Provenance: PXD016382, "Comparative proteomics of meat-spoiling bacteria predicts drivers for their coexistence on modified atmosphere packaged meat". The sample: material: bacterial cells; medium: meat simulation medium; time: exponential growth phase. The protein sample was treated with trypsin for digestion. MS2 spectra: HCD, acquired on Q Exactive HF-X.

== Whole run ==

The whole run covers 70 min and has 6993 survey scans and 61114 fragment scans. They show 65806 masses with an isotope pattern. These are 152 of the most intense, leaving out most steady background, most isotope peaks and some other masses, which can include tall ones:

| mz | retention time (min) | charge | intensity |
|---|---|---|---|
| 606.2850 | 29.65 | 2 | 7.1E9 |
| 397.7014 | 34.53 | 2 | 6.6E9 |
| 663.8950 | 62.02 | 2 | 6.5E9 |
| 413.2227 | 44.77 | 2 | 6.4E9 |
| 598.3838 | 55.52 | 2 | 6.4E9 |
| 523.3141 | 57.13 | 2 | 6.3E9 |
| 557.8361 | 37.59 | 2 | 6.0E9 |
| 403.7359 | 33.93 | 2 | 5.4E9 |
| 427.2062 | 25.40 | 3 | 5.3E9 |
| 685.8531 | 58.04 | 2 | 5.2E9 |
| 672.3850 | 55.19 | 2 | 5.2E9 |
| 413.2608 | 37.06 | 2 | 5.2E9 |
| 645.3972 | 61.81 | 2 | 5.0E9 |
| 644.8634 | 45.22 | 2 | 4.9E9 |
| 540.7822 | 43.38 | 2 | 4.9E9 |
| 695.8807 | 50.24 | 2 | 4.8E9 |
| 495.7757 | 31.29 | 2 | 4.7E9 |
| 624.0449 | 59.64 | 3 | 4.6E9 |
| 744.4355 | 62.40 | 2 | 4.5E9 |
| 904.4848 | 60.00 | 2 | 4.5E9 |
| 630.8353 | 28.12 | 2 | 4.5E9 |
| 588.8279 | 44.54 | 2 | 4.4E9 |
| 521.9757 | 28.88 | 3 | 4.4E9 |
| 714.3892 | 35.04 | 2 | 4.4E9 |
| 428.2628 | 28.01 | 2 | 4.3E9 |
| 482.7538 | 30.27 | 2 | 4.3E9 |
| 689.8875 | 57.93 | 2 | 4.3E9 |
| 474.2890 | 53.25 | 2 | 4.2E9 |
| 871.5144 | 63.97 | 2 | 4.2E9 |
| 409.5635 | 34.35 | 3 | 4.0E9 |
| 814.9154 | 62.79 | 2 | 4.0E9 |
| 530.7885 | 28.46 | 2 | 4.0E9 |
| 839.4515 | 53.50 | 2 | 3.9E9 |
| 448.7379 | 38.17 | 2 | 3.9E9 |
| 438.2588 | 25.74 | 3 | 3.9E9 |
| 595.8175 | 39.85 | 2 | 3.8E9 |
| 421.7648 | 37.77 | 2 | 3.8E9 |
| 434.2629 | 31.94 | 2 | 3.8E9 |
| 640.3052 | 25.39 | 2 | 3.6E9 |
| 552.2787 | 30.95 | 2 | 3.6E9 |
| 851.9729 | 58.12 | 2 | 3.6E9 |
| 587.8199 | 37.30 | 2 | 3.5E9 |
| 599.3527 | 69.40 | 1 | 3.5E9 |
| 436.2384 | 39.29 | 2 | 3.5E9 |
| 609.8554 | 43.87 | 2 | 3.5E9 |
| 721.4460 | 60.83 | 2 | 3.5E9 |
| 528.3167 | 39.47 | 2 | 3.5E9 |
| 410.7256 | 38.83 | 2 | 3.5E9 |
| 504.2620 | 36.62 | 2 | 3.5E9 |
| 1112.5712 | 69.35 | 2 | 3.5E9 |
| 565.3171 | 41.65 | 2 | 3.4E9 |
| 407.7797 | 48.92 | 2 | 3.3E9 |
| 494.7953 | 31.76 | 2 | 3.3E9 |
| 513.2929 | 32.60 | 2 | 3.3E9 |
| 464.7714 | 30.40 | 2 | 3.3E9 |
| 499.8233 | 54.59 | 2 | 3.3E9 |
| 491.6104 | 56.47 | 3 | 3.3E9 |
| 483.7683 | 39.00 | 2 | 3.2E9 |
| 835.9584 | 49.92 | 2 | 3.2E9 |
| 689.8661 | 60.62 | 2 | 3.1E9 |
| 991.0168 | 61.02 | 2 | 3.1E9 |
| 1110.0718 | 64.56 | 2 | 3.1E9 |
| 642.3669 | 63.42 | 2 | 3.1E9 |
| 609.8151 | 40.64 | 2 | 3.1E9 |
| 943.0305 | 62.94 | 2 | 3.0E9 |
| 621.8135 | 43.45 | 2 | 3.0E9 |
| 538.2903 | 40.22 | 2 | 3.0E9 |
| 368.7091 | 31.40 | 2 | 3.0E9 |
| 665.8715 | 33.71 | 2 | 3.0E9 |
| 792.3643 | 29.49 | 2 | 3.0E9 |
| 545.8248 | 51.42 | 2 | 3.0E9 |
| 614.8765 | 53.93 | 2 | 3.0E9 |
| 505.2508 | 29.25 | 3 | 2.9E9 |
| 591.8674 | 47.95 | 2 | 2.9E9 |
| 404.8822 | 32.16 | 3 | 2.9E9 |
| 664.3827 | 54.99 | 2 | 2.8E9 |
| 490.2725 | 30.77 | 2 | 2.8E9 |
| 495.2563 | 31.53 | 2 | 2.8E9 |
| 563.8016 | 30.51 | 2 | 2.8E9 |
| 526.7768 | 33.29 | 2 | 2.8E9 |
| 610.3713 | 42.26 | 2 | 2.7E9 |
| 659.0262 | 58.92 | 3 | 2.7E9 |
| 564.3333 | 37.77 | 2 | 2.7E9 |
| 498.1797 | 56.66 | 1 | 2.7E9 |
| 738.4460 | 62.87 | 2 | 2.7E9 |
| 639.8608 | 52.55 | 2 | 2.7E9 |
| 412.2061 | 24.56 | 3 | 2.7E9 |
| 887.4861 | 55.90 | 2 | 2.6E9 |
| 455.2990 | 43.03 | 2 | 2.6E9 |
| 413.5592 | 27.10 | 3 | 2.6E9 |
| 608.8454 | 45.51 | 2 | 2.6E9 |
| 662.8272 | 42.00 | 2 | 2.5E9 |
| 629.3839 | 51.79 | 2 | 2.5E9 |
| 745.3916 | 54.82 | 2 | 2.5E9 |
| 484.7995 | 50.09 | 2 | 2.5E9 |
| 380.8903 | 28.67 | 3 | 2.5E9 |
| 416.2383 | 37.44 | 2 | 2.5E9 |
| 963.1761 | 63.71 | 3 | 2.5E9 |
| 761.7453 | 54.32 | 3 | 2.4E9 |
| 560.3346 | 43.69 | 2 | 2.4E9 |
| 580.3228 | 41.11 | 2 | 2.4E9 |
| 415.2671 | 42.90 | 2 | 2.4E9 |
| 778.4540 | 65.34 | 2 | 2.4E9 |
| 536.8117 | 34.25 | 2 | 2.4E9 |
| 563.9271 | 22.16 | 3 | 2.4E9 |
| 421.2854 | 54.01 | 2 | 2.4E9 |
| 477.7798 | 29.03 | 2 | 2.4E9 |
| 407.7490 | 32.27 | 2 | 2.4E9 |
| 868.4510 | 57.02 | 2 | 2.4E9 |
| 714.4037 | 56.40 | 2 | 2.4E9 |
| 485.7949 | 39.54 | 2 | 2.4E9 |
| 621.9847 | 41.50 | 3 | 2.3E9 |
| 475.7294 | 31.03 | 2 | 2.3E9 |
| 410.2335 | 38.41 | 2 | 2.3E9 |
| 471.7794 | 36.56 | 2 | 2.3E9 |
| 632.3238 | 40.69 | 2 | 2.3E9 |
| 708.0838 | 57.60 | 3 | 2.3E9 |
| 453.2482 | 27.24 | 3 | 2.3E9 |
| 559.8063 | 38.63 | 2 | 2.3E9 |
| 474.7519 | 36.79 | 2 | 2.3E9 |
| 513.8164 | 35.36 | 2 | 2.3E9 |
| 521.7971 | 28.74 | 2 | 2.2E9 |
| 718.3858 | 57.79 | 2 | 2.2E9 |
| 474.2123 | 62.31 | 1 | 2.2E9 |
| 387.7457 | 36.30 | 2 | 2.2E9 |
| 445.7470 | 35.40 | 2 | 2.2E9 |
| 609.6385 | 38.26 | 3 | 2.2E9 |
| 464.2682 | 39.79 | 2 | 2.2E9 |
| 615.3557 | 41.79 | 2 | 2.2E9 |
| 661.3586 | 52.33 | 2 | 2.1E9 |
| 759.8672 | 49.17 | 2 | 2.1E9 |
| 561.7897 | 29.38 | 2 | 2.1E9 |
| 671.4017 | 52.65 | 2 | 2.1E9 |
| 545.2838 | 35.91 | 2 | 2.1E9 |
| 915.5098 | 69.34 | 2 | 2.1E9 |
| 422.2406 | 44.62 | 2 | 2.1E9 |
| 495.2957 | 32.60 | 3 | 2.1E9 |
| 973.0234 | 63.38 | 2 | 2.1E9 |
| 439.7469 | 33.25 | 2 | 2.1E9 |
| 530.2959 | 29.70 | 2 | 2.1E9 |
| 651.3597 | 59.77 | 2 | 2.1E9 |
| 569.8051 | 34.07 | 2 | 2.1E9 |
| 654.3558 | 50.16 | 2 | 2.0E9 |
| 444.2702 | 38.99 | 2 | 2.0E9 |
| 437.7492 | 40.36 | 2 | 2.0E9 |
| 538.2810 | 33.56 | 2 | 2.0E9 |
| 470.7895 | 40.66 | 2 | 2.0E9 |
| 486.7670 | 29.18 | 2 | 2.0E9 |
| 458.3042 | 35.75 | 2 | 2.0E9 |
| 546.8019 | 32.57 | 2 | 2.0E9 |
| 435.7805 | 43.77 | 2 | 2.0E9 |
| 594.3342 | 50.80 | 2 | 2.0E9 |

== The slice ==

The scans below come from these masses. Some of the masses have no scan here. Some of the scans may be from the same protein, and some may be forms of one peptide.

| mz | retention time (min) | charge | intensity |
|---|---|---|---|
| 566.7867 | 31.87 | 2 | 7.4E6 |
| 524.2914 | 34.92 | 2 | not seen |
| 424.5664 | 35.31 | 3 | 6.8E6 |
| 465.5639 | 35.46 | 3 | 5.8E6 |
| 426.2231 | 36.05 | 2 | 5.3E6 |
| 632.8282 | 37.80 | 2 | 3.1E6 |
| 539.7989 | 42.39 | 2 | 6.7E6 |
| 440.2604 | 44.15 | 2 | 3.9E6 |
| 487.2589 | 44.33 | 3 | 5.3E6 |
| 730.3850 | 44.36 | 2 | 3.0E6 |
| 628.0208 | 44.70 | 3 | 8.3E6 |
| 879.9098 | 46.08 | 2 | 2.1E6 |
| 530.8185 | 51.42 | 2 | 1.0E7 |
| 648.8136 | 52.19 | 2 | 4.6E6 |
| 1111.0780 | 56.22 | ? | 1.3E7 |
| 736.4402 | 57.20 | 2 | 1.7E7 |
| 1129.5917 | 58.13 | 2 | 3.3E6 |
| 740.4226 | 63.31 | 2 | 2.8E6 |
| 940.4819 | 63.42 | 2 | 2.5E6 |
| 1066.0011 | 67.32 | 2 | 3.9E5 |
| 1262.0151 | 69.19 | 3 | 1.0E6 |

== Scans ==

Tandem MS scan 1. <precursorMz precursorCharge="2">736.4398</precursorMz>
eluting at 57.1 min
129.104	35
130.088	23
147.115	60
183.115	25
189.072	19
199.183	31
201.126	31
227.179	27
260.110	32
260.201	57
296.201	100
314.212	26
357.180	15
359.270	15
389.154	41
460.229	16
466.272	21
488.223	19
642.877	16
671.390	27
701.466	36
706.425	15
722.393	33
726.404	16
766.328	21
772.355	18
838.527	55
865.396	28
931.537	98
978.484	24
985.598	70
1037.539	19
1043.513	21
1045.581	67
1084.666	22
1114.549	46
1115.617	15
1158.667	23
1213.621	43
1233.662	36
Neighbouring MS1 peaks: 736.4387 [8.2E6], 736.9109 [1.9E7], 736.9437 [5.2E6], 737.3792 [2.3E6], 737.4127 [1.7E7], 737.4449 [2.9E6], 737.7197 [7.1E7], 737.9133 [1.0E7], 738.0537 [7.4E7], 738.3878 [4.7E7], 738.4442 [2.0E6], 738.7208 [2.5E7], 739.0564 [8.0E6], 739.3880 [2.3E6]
Ranking:
1. VTLINPQGELLFK (0.98)
Interpreted peaks:
b3-H2O	296.201
y8	931.537
y9	1045.581
y1	147.115
y1-H2O	129.104
b2	201.126
b3	314.212
b2-H2O	183.115
y10	1158.667
y1-NH3	130.088
y8^2	466.272
y6	706.425
Further peaks fit a co-eluting peptide: MGAEVFHSLAAVLK (2+, m/z 736.91): b2 189.072, b3 260.110, y2 260.201, y3 359.270, b4 389.154, b5 488.223, y7 701.466, b7 772.355, y8 838.527, y9 985.598, b10 1043.513, y10 1084.666, b11 1114.549, b12 1213.621

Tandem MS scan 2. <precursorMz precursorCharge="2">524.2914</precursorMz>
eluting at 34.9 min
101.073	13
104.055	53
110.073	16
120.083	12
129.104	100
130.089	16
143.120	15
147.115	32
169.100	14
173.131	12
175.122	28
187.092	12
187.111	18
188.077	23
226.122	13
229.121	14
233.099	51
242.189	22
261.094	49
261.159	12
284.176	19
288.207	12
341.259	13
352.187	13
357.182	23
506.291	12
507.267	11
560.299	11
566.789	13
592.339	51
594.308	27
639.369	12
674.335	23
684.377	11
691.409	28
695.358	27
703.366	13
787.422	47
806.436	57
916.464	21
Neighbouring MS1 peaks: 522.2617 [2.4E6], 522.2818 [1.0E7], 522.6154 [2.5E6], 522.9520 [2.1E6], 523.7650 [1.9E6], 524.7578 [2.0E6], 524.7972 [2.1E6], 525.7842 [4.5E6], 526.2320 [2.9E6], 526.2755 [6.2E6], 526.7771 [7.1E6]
Ranking:
1. AGIDVGSTTVK (0.90)
Interpreted peaks:
y1-H2O	129.104
y8	806.436
y6	592.339
y1	147.115
y7	691.409
b4	357.182
y1-NH3	130.089
a2	101.073

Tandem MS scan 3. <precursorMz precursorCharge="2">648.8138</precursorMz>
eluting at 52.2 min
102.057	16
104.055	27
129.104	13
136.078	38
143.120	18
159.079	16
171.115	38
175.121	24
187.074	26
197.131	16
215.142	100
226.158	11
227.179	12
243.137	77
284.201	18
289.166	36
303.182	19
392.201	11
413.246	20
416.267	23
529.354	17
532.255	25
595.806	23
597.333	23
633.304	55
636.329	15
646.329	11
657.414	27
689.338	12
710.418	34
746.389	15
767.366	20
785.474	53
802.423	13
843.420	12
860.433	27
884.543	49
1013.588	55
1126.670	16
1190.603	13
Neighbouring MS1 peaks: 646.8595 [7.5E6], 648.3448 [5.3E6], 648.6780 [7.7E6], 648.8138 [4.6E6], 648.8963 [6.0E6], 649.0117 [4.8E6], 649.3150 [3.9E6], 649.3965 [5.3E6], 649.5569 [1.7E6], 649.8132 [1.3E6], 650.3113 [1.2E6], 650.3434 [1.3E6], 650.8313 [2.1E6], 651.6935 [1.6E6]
Ranking:
1. GEETLMMLNMK (0.90)
Interpreted peaks:
imm(M)	104.055
b2	187.074
y6	767.366
a2	159.079
y5	636.329
y3	392.201

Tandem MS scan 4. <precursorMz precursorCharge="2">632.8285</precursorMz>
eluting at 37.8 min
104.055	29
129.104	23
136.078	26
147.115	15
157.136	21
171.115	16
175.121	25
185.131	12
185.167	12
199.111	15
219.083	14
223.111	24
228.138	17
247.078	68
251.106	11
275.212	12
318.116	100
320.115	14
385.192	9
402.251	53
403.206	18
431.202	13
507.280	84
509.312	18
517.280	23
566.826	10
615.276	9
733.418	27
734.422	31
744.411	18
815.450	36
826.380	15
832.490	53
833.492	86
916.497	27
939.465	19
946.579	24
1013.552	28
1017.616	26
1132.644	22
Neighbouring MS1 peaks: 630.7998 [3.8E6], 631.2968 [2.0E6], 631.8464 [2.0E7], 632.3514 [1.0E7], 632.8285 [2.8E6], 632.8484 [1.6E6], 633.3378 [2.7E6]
Ranking:
1. YSPTANNDLIR with an M+1 precursor (0.99)
Interpreted peaks:
y9^2	507.280
y7	815.450
y9	1013.552
y8	916.497
imm(Y)	136.078
y1	175.121
a2	223.111
y6	744.411
b4-H2O	431.202
b2	251.106

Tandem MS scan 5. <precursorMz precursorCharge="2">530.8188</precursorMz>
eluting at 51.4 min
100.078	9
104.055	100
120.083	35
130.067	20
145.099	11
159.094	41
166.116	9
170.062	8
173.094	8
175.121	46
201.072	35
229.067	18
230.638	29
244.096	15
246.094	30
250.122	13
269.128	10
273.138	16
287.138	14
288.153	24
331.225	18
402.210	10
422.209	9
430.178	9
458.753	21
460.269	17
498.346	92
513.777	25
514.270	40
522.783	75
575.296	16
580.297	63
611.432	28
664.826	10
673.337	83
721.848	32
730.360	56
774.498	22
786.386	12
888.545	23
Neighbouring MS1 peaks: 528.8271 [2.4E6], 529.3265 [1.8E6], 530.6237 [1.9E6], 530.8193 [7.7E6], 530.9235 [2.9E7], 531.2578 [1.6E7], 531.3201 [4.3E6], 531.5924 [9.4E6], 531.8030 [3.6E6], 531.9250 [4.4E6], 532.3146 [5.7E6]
Ranking:
1. ATNYIPLLR (0.99)
Interpreted peaks:
y4	498.346
y1	175.121
y5	611.432
y7	888.545
y6	774.498
b3	287.138
a2	145.099
b3-H2O	269.128
b2	173.094

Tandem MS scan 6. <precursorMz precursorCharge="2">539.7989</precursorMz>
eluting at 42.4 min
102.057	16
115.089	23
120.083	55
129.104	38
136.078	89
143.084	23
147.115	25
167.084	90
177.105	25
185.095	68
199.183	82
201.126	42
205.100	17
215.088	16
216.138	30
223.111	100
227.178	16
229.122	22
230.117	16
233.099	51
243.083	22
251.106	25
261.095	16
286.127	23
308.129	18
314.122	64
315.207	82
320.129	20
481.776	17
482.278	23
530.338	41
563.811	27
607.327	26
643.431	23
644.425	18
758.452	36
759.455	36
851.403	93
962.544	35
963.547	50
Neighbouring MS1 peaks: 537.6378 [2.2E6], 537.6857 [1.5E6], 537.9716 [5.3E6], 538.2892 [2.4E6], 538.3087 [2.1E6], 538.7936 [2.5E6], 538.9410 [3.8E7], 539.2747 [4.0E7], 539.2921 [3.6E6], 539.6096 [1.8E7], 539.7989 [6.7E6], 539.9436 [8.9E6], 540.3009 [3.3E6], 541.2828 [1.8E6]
Ranking:
1. VEEFALAATK (0.60)
2. other (0.40)
Interpreted peaks:
imm(F)	120.083
a2	201.126
y1	147.115
b2	229.122

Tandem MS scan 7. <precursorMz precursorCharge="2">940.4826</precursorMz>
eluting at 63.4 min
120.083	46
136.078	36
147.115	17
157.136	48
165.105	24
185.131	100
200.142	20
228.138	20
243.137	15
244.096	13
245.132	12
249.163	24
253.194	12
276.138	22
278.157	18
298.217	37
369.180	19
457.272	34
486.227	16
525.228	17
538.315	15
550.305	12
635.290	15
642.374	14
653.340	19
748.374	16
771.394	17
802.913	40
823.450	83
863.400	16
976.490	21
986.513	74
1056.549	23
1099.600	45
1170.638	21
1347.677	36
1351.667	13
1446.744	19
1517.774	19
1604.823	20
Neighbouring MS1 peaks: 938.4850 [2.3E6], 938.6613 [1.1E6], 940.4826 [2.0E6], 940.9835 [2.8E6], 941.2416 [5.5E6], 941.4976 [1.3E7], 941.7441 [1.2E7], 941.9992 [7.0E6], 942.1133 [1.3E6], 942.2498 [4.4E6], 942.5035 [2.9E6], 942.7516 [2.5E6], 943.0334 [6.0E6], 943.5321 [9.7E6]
Ranking:
1. FQPGVDFILDIGGQDMK (0.99)
Interpreted peaks:
imm(F)	120.083
y15^2	802.913
b2	276.138
y9	976.490
y15	1604.823
internal-IGG	228.138
internal-PGVD	369.180
y2	278.157
y1	147.115
y7	748.374
y8	863.400
y6	635.290
y12	1351.667

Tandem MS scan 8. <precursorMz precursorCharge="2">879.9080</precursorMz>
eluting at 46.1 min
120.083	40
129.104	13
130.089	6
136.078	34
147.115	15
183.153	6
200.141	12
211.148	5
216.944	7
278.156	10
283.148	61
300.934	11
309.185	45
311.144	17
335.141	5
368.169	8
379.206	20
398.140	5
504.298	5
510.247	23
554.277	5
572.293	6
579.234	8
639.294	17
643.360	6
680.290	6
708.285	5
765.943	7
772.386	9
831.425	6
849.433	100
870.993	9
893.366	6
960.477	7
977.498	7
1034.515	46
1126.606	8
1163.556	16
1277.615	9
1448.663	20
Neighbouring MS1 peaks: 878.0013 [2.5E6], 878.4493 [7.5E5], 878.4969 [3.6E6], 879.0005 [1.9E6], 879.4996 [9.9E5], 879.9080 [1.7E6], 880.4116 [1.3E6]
Ranking:
1. FYGNNEGQPLEMTMK (0.99)
Interpreted peaks:
y7	849.433
a2	283.148
y9	1034.515
imm(F)	120.083
imm(Y)	136.078
y4	510.247
y13	1448.663
y3	379.206
b2	311.144
y5	639.294
y10	1163.556
y1	147.115
y1-H2O	129.104
y2	278.156
y11	1277.615
b3	368.169
b5-NH3	579.234
y8-NH3	960.477
y8	977.498
internal-PL-CO	183.153
y1-NH3	130.089
y7-H2O	831.425
internal-PL	211.148
internal-YGN	335.141

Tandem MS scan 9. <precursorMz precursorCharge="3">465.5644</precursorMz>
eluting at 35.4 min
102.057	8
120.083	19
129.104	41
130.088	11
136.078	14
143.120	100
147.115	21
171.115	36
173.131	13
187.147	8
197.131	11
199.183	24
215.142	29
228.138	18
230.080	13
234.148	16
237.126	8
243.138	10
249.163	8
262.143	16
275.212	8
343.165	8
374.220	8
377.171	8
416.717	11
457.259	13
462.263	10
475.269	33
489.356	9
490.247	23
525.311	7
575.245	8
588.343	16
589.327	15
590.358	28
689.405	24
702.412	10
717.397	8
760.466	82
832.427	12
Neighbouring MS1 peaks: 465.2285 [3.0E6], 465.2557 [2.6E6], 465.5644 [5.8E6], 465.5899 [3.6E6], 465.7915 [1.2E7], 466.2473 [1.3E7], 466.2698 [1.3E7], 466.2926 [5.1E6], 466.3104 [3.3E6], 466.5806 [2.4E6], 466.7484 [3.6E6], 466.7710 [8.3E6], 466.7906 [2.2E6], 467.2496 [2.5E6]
Ranking: not identified

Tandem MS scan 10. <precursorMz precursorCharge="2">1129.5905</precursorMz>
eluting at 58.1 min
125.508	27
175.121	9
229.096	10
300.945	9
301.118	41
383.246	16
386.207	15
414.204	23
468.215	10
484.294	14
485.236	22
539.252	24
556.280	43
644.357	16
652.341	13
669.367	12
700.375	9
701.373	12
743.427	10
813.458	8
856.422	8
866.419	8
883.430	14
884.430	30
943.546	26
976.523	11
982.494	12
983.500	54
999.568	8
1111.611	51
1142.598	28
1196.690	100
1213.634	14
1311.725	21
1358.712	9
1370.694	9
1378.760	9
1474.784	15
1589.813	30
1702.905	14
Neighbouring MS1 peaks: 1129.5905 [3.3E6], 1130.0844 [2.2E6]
Ranking:
1. DANIAAIDYDPGVSIVNQLNR (0.99)
Interpreted peaks:
y11	1196.690
b6	556.280
b3	301.118
y14	1589.813
y8	943.546
b6-NH3	539.252
b4	414.204
y12	1311.725
y5	644.357
a4	386.207
y13	1474.784
y15	1702.905
b7-NH3	652.341
b7	669.367
y6	743.427
b5-NH3	468.215
y1	175.121

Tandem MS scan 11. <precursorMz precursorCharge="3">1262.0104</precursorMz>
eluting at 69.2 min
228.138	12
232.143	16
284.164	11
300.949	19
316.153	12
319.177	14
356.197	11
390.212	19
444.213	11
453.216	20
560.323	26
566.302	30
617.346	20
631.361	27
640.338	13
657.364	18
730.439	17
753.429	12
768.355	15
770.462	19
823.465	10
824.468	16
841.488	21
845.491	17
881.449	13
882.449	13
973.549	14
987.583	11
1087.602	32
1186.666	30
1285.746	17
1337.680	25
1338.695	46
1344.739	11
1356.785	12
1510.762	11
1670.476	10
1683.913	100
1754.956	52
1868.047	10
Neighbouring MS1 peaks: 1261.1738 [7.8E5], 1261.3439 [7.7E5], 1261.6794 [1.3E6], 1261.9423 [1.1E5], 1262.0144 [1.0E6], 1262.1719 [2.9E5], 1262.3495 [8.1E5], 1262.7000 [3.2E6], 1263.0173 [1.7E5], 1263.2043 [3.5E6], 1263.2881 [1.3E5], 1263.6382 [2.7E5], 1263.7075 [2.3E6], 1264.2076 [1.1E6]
Ranking:
1. TDVQPLIN(deam)EGARPEDISVSIYQAVVNQTIAGLASGR with an M+1 precursor (0.50)
2. TDVQPLINEGARPEDISVSIYQAVVNQTIAGLASGR with an M+2 precursor (0.25)
3. TDVQPLINEGARPEDISVSIYQ(deam)AVVNQTIAGLASGR with an M+1 precursor (0.10)
A deamidated peptide is hard to tell from a heavier isotope of the unmodified one.
Interpreted peaks (top candidate):
y11	1087.602
y12	1186.666
y7	631.361
y6	560.323
y4	390.212
y13	1285.746
y9	845.491
y16^2	824.468
y2	232.143
y3	319.177
y10	973.549
b8	882.449
y14	1356.785
b3	316.153
b4	444.213

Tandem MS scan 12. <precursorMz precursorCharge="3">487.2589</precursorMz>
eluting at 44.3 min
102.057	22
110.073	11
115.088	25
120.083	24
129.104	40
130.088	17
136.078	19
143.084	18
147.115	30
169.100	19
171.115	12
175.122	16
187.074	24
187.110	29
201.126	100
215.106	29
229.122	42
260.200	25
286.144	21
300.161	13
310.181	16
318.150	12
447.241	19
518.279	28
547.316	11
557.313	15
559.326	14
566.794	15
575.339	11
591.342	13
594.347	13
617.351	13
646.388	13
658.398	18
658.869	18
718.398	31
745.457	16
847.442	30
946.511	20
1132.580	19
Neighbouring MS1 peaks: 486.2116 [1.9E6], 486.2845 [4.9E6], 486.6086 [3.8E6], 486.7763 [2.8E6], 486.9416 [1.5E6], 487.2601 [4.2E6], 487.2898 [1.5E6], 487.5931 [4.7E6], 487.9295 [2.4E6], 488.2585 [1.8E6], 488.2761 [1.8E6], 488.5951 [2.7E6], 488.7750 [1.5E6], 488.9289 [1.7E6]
Ranking:
1. VDIGEVETVAHYK (0.99)
Interpreted peaks:
y1-H2O	129.104
y6	718.398
y1	147.115
y7	847.442
b2	215.106
a2	187.110
y4	518.279
imm(E)	102.057
internal-DIG	286.144
y8	946.511
imm(Y)	136.078
y10	1132.580
y3	447.241
y1-NH3	130.088
y2	310.181
y10^2	566.794
internal-IGE	300.161
y5	617.351
imm(H)	110.073

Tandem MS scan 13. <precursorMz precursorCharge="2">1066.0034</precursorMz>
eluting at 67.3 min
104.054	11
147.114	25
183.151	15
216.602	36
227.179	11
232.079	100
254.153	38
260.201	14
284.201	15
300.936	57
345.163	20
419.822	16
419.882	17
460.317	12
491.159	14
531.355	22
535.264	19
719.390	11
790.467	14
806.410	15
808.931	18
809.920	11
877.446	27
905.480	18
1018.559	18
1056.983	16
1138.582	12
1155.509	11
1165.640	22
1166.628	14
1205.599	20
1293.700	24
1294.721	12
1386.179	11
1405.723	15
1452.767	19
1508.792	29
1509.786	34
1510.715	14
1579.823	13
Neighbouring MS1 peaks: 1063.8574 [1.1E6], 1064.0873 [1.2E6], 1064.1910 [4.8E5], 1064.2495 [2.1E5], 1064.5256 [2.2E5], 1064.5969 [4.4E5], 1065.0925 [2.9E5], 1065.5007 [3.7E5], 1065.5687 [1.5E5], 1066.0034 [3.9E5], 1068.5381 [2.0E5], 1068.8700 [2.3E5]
Ranking:
1. MN(deam)GSC(cam)AGGTGAFIDQMASLLK with an M+1 precursor (0.90)
Interpreted peaks:
y15 isotope	1509.786
y15	1508.792
y1	147.114
y12	1293.700
y5	531.355
y10	1165.640
y8	905.480
precursor-NH3^2	1056.983
y2	260.201
y16	1579.823
y4	460.317
imm(M)	104.054

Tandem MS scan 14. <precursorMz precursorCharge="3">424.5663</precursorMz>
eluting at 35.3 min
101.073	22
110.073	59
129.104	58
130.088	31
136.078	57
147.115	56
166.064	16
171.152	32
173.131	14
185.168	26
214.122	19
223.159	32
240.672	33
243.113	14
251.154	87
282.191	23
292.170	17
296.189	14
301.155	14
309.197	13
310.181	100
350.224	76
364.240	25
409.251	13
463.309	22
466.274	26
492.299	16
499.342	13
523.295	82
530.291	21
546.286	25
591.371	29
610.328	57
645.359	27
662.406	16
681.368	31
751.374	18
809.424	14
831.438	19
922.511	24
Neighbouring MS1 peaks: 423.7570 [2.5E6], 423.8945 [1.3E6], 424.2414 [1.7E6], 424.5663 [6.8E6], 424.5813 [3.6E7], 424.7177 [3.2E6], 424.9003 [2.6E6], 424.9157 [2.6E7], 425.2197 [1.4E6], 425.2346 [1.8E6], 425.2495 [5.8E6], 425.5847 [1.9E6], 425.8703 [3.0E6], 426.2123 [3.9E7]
Ranking:
1. VVNQWVYHAR (0.70)
2. other (0.30)
Interpreted peaks:
imm(H)	110.073
imm(Y)	136.078
a2	171.152
y5	645.359
y4	546.286
y6	831.438

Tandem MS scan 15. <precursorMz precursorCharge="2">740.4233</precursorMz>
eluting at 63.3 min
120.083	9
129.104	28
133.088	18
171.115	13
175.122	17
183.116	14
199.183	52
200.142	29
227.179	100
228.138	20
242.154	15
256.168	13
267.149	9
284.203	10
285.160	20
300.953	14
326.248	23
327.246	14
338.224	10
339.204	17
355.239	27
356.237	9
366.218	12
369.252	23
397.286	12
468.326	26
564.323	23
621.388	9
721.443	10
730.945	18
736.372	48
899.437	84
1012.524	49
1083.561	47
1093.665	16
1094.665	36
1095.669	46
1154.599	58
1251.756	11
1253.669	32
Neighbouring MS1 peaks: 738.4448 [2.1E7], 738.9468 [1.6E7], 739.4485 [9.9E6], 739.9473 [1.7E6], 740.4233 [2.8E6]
Ranking:
1. ILVAAIYGDLFER (0.80)
2. ILVAALYGDLFER (0.15)
The I/L forms fit the peaks equally well.
Interpreted peaks (top candidate):
b2	227.179
y7	899.437
y10	1154.599
a2	199.183
y8	1012.524
y6	736.372
y9	1083.561
y11	1253.669
internal-LVAA	355.239
b5	468.326
b3	326.248
y4	564.323
y1	175.122
internal-VAA	242.154
internal-AAI	256.168
internal-VA	171.115
b4	397.286
internal-LVA	284.203
imm(F)	120.083

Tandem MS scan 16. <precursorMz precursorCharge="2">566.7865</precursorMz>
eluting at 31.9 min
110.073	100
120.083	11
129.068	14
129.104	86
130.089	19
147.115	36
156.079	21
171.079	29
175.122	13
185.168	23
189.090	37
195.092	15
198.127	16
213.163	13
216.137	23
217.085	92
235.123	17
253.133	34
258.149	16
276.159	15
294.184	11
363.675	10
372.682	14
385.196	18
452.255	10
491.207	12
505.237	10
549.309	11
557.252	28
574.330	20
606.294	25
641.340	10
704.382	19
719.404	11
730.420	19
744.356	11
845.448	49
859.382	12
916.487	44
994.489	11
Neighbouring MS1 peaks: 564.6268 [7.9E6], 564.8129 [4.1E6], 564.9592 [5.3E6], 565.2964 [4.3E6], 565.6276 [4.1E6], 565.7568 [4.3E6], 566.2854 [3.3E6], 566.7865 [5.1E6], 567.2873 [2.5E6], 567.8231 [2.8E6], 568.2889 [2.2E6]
Ranking:
1. TDAN(deam)GVNELAK (0.99)
Interpreted peaks:
b2	217.085
y1-H2O	129.104
y8	845.448
y9	916.487
a2	189.090
y1	147.115
y5	574.330
y1-NH3	130.089
y7	730.420

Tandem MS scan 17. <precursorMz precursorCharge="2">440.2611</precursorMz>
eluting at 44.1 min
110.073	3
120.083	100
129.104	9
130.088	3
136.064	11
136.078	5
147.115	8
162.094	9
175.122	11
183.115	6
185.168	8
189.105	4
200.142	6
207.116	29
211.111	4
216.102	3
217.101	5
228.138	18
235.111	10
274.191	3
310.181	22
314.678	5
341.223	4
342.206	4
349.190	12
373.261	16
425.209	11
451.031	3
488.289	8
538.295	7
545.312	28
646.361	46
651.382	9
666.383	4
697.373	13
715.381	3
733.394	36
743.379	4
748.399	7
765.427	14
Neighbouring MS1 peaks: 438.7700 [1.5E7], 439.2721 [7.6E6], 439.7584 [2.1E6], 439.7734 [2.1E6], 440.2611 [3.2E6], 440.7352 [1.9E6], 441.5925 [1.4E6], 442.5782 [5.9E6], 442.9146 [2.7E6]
Ranking:
1. INLIDYK with an M+1 precursor (0.99)
Interpreted peaks:
y2	310.181
b2	228.138
y6	765.427
y3	425.209
y1-H2O	129.104
y5	651.382
y1	147.115
y4	538.295
y6-NH3	748.399
a2	200.142
imm(Y)	136.078
internal-LID	342.206
b2-NH3	211.111
b3	341.223
b6-NH3	715.381
y1-NH3	130.088

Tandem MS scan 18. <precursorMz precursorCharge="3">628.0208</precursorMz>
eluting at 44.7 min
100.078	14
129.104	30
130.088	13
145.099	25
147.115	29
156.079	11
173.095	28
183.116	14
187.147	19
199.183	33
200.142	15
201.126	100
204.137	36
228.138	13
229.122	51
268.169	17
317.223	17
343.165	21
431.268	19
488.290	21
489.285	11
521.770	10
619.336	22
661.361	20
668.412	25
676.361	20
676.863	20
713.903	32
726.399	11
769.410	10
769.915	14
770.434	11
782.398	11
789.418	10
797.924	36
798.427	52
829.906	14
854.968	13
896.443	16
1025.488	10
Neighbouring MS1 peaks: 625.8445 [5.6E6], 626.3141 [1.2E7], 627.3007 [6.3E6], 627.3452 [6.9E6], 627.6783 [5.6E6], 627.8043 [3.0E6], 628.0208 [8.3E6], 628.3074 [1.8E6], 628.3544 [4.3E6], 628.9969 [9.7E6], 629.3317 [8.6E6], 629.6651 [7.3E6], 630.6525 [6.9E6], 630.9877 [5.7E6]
Ranking:
1. LDNISAELTEKPPVVEK (0.90)
Interpreted peaks:
a2	201.126
b2	229.122
y13^2	713.903
y1-H2O	129.104
y1	147.115
y6	668.412
b3	343.165
y1-NH3	130.088
Further peaks fit a co-eluting peptide: DLENYMGNAVK (2+, m/z 627.30): y3 317.223, y4 431.268, y5 488.290, y6 619.336, y7 782.398, y8 896.443, y9 1025.488

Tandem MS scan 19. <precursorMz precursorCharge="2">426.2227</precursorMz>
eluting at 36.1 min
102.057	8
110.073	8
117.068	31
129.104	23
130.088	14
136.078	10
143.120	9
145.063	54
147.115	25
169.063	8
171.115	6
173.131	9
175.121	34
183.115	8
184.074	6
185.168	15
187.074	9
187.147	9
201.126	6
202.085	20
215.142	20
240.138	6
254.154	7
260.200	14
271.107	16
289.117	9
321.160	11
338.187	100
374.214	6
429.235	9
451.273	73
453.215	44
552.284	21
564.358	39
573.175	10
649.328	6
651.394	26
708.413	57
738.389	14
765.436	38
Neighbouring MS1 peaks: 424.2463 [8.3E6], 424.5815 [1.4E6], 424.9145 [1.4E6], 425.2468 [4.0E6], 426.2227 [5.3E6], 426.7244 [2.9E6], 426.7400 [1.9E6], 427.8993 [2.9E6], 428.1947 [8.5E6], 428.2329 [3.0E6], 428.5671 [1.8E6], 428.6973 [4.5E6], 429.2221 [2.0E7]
Ranking:
1. EGLVDYR (0.99)
Interpreted peaks:
y2	338.187
y3	453.215
y1	175.121
y4	552.284
y2-NH3	321.160
imm(Y)	136.078
b2	187.074
b2-H2O	169.063
a1	102.057

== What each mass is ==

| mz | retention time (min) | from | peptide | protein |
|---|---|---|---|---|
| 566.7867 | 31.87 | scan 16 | TDAN(deam)GVNELAK | 2-hydroxyacyl-CoA dehydratase (A0AAW8RDN1) |
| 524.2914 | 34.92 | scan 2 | AGIDVGSTTVK | 2-hydroxyacyl-CoA dehydratase (A0AAW8RDN1) |
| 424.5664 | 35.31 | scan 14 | VVNQWVYHAR (uncertain) | 2-hydroxyacyl-CoA dehydratase (A0AAW8RDN1), if the peptide is right |
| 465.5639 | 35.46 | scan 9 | unassigned | - |
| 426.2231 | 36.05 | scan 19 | EGLVDYR | 2-hydroxyacyl-CoA dehydratase (A0AAW8RDN1) |
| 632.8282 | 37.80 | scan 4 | YSPTANNDLIR with an M+1 precursor | 2-hydroxyacyl-CoA dehydratase (A0AAW8RDN1) |
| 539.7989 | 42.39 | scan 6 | VEEFALAATK (uncertain) | 2-hydroxyacyl-CoA dehydratase (A0AAW8RDN1), if the peptide is right |
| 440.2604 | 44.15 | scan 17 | INLIDYK with an M+1 precursor | 2-hydroxyacyl-CoA dehydratase (A0AAW8RDN1) |
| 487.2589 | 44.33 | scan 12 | VDIGEVETVAHYK | 2-hydroxyacyl-CoA dehydratase (A0AAW8RDN1) |
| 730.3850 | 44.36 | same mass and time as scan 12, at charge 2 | VDIGEVETVAHYK | 2-hydroxyacyl-CoA dehydratase (A0AAW8RDN1) |
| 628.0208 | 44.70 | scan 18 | LDNISAELTEKPPVVEK | 2-hydroxyacyl-CoA dehydratase (A0AAW8RDN1) |
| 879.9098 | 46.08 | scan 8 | FYGNNEGQPLEMTMK | 2-hydroxyacyl-CoA dehydratase (A0AAW8RDN1) |
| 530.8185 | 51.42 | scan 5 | ATNYIPLLR | 2-hydroxyacyl-CoA dehydratase (A0AAW8RDN1) |
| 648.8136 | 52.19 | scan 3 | GEETLMMLNMK | 2-hydroxyacyl-CoA dehydratase (A0AAW8RDN1) |
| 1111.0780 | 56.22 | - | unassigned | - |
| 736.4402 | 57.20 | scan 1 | VTLINPQGELLFK | 2-hydroxyacyl-CoA dehydratase (A0AAW8RDN1) |
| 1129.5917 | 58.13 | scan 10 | DANIAAIDYDPGVSIVNQLNR | 2-hydroxyacyl-CoA dehydratase (A0AAW8RDN1) |
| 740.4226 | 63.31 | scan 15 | ILVAAIYGDLFER (I or L uncertain) | 2-hydroxyacyl-CoA dehydratase (A0AAW8RDN1) |
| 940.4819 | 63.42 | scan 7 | FQPGVDFILDIGGQDMK | 2-hydroxyacyl-CoA dehydratase (A0AAW8RDN1) |
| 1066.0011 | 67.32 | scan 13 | MN(deam)GSC(cam)AGGTGAFIDQMASLLK with an M+1 precursor | 2-hydroxyacyl-CoA dehydratase (A0AAW8RDN1) |
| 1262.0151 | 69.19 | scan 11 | TDVQPLIN(deam)EGARPEDISVSIYQAVVNQTIAGLASGR with an M+1 precursor (uncertain) | 2-hydroxyacyl-CoA dehydratase (A0AAW8RDN1) |

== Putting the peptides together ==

- Scans 1, 2, 3, 4, 5, 7, 8, 10, 11, 12, 13, 15, 16, 17, 18 and 19: 16 peptides of 2-hydroxyacyl-CoA dehydratase (MX635_08000, A0AAW8RDN1). These scans cover residues 6-16, 120-151, 169-204, 332-359, 393-405, 410-426, 646-652, 783-789, 841-851, 988-1004, 1102-1110, 1149-1161, 1233-1243 and 1381-1401 of its 1427 residues. Scans 6 and 14 may belong here too.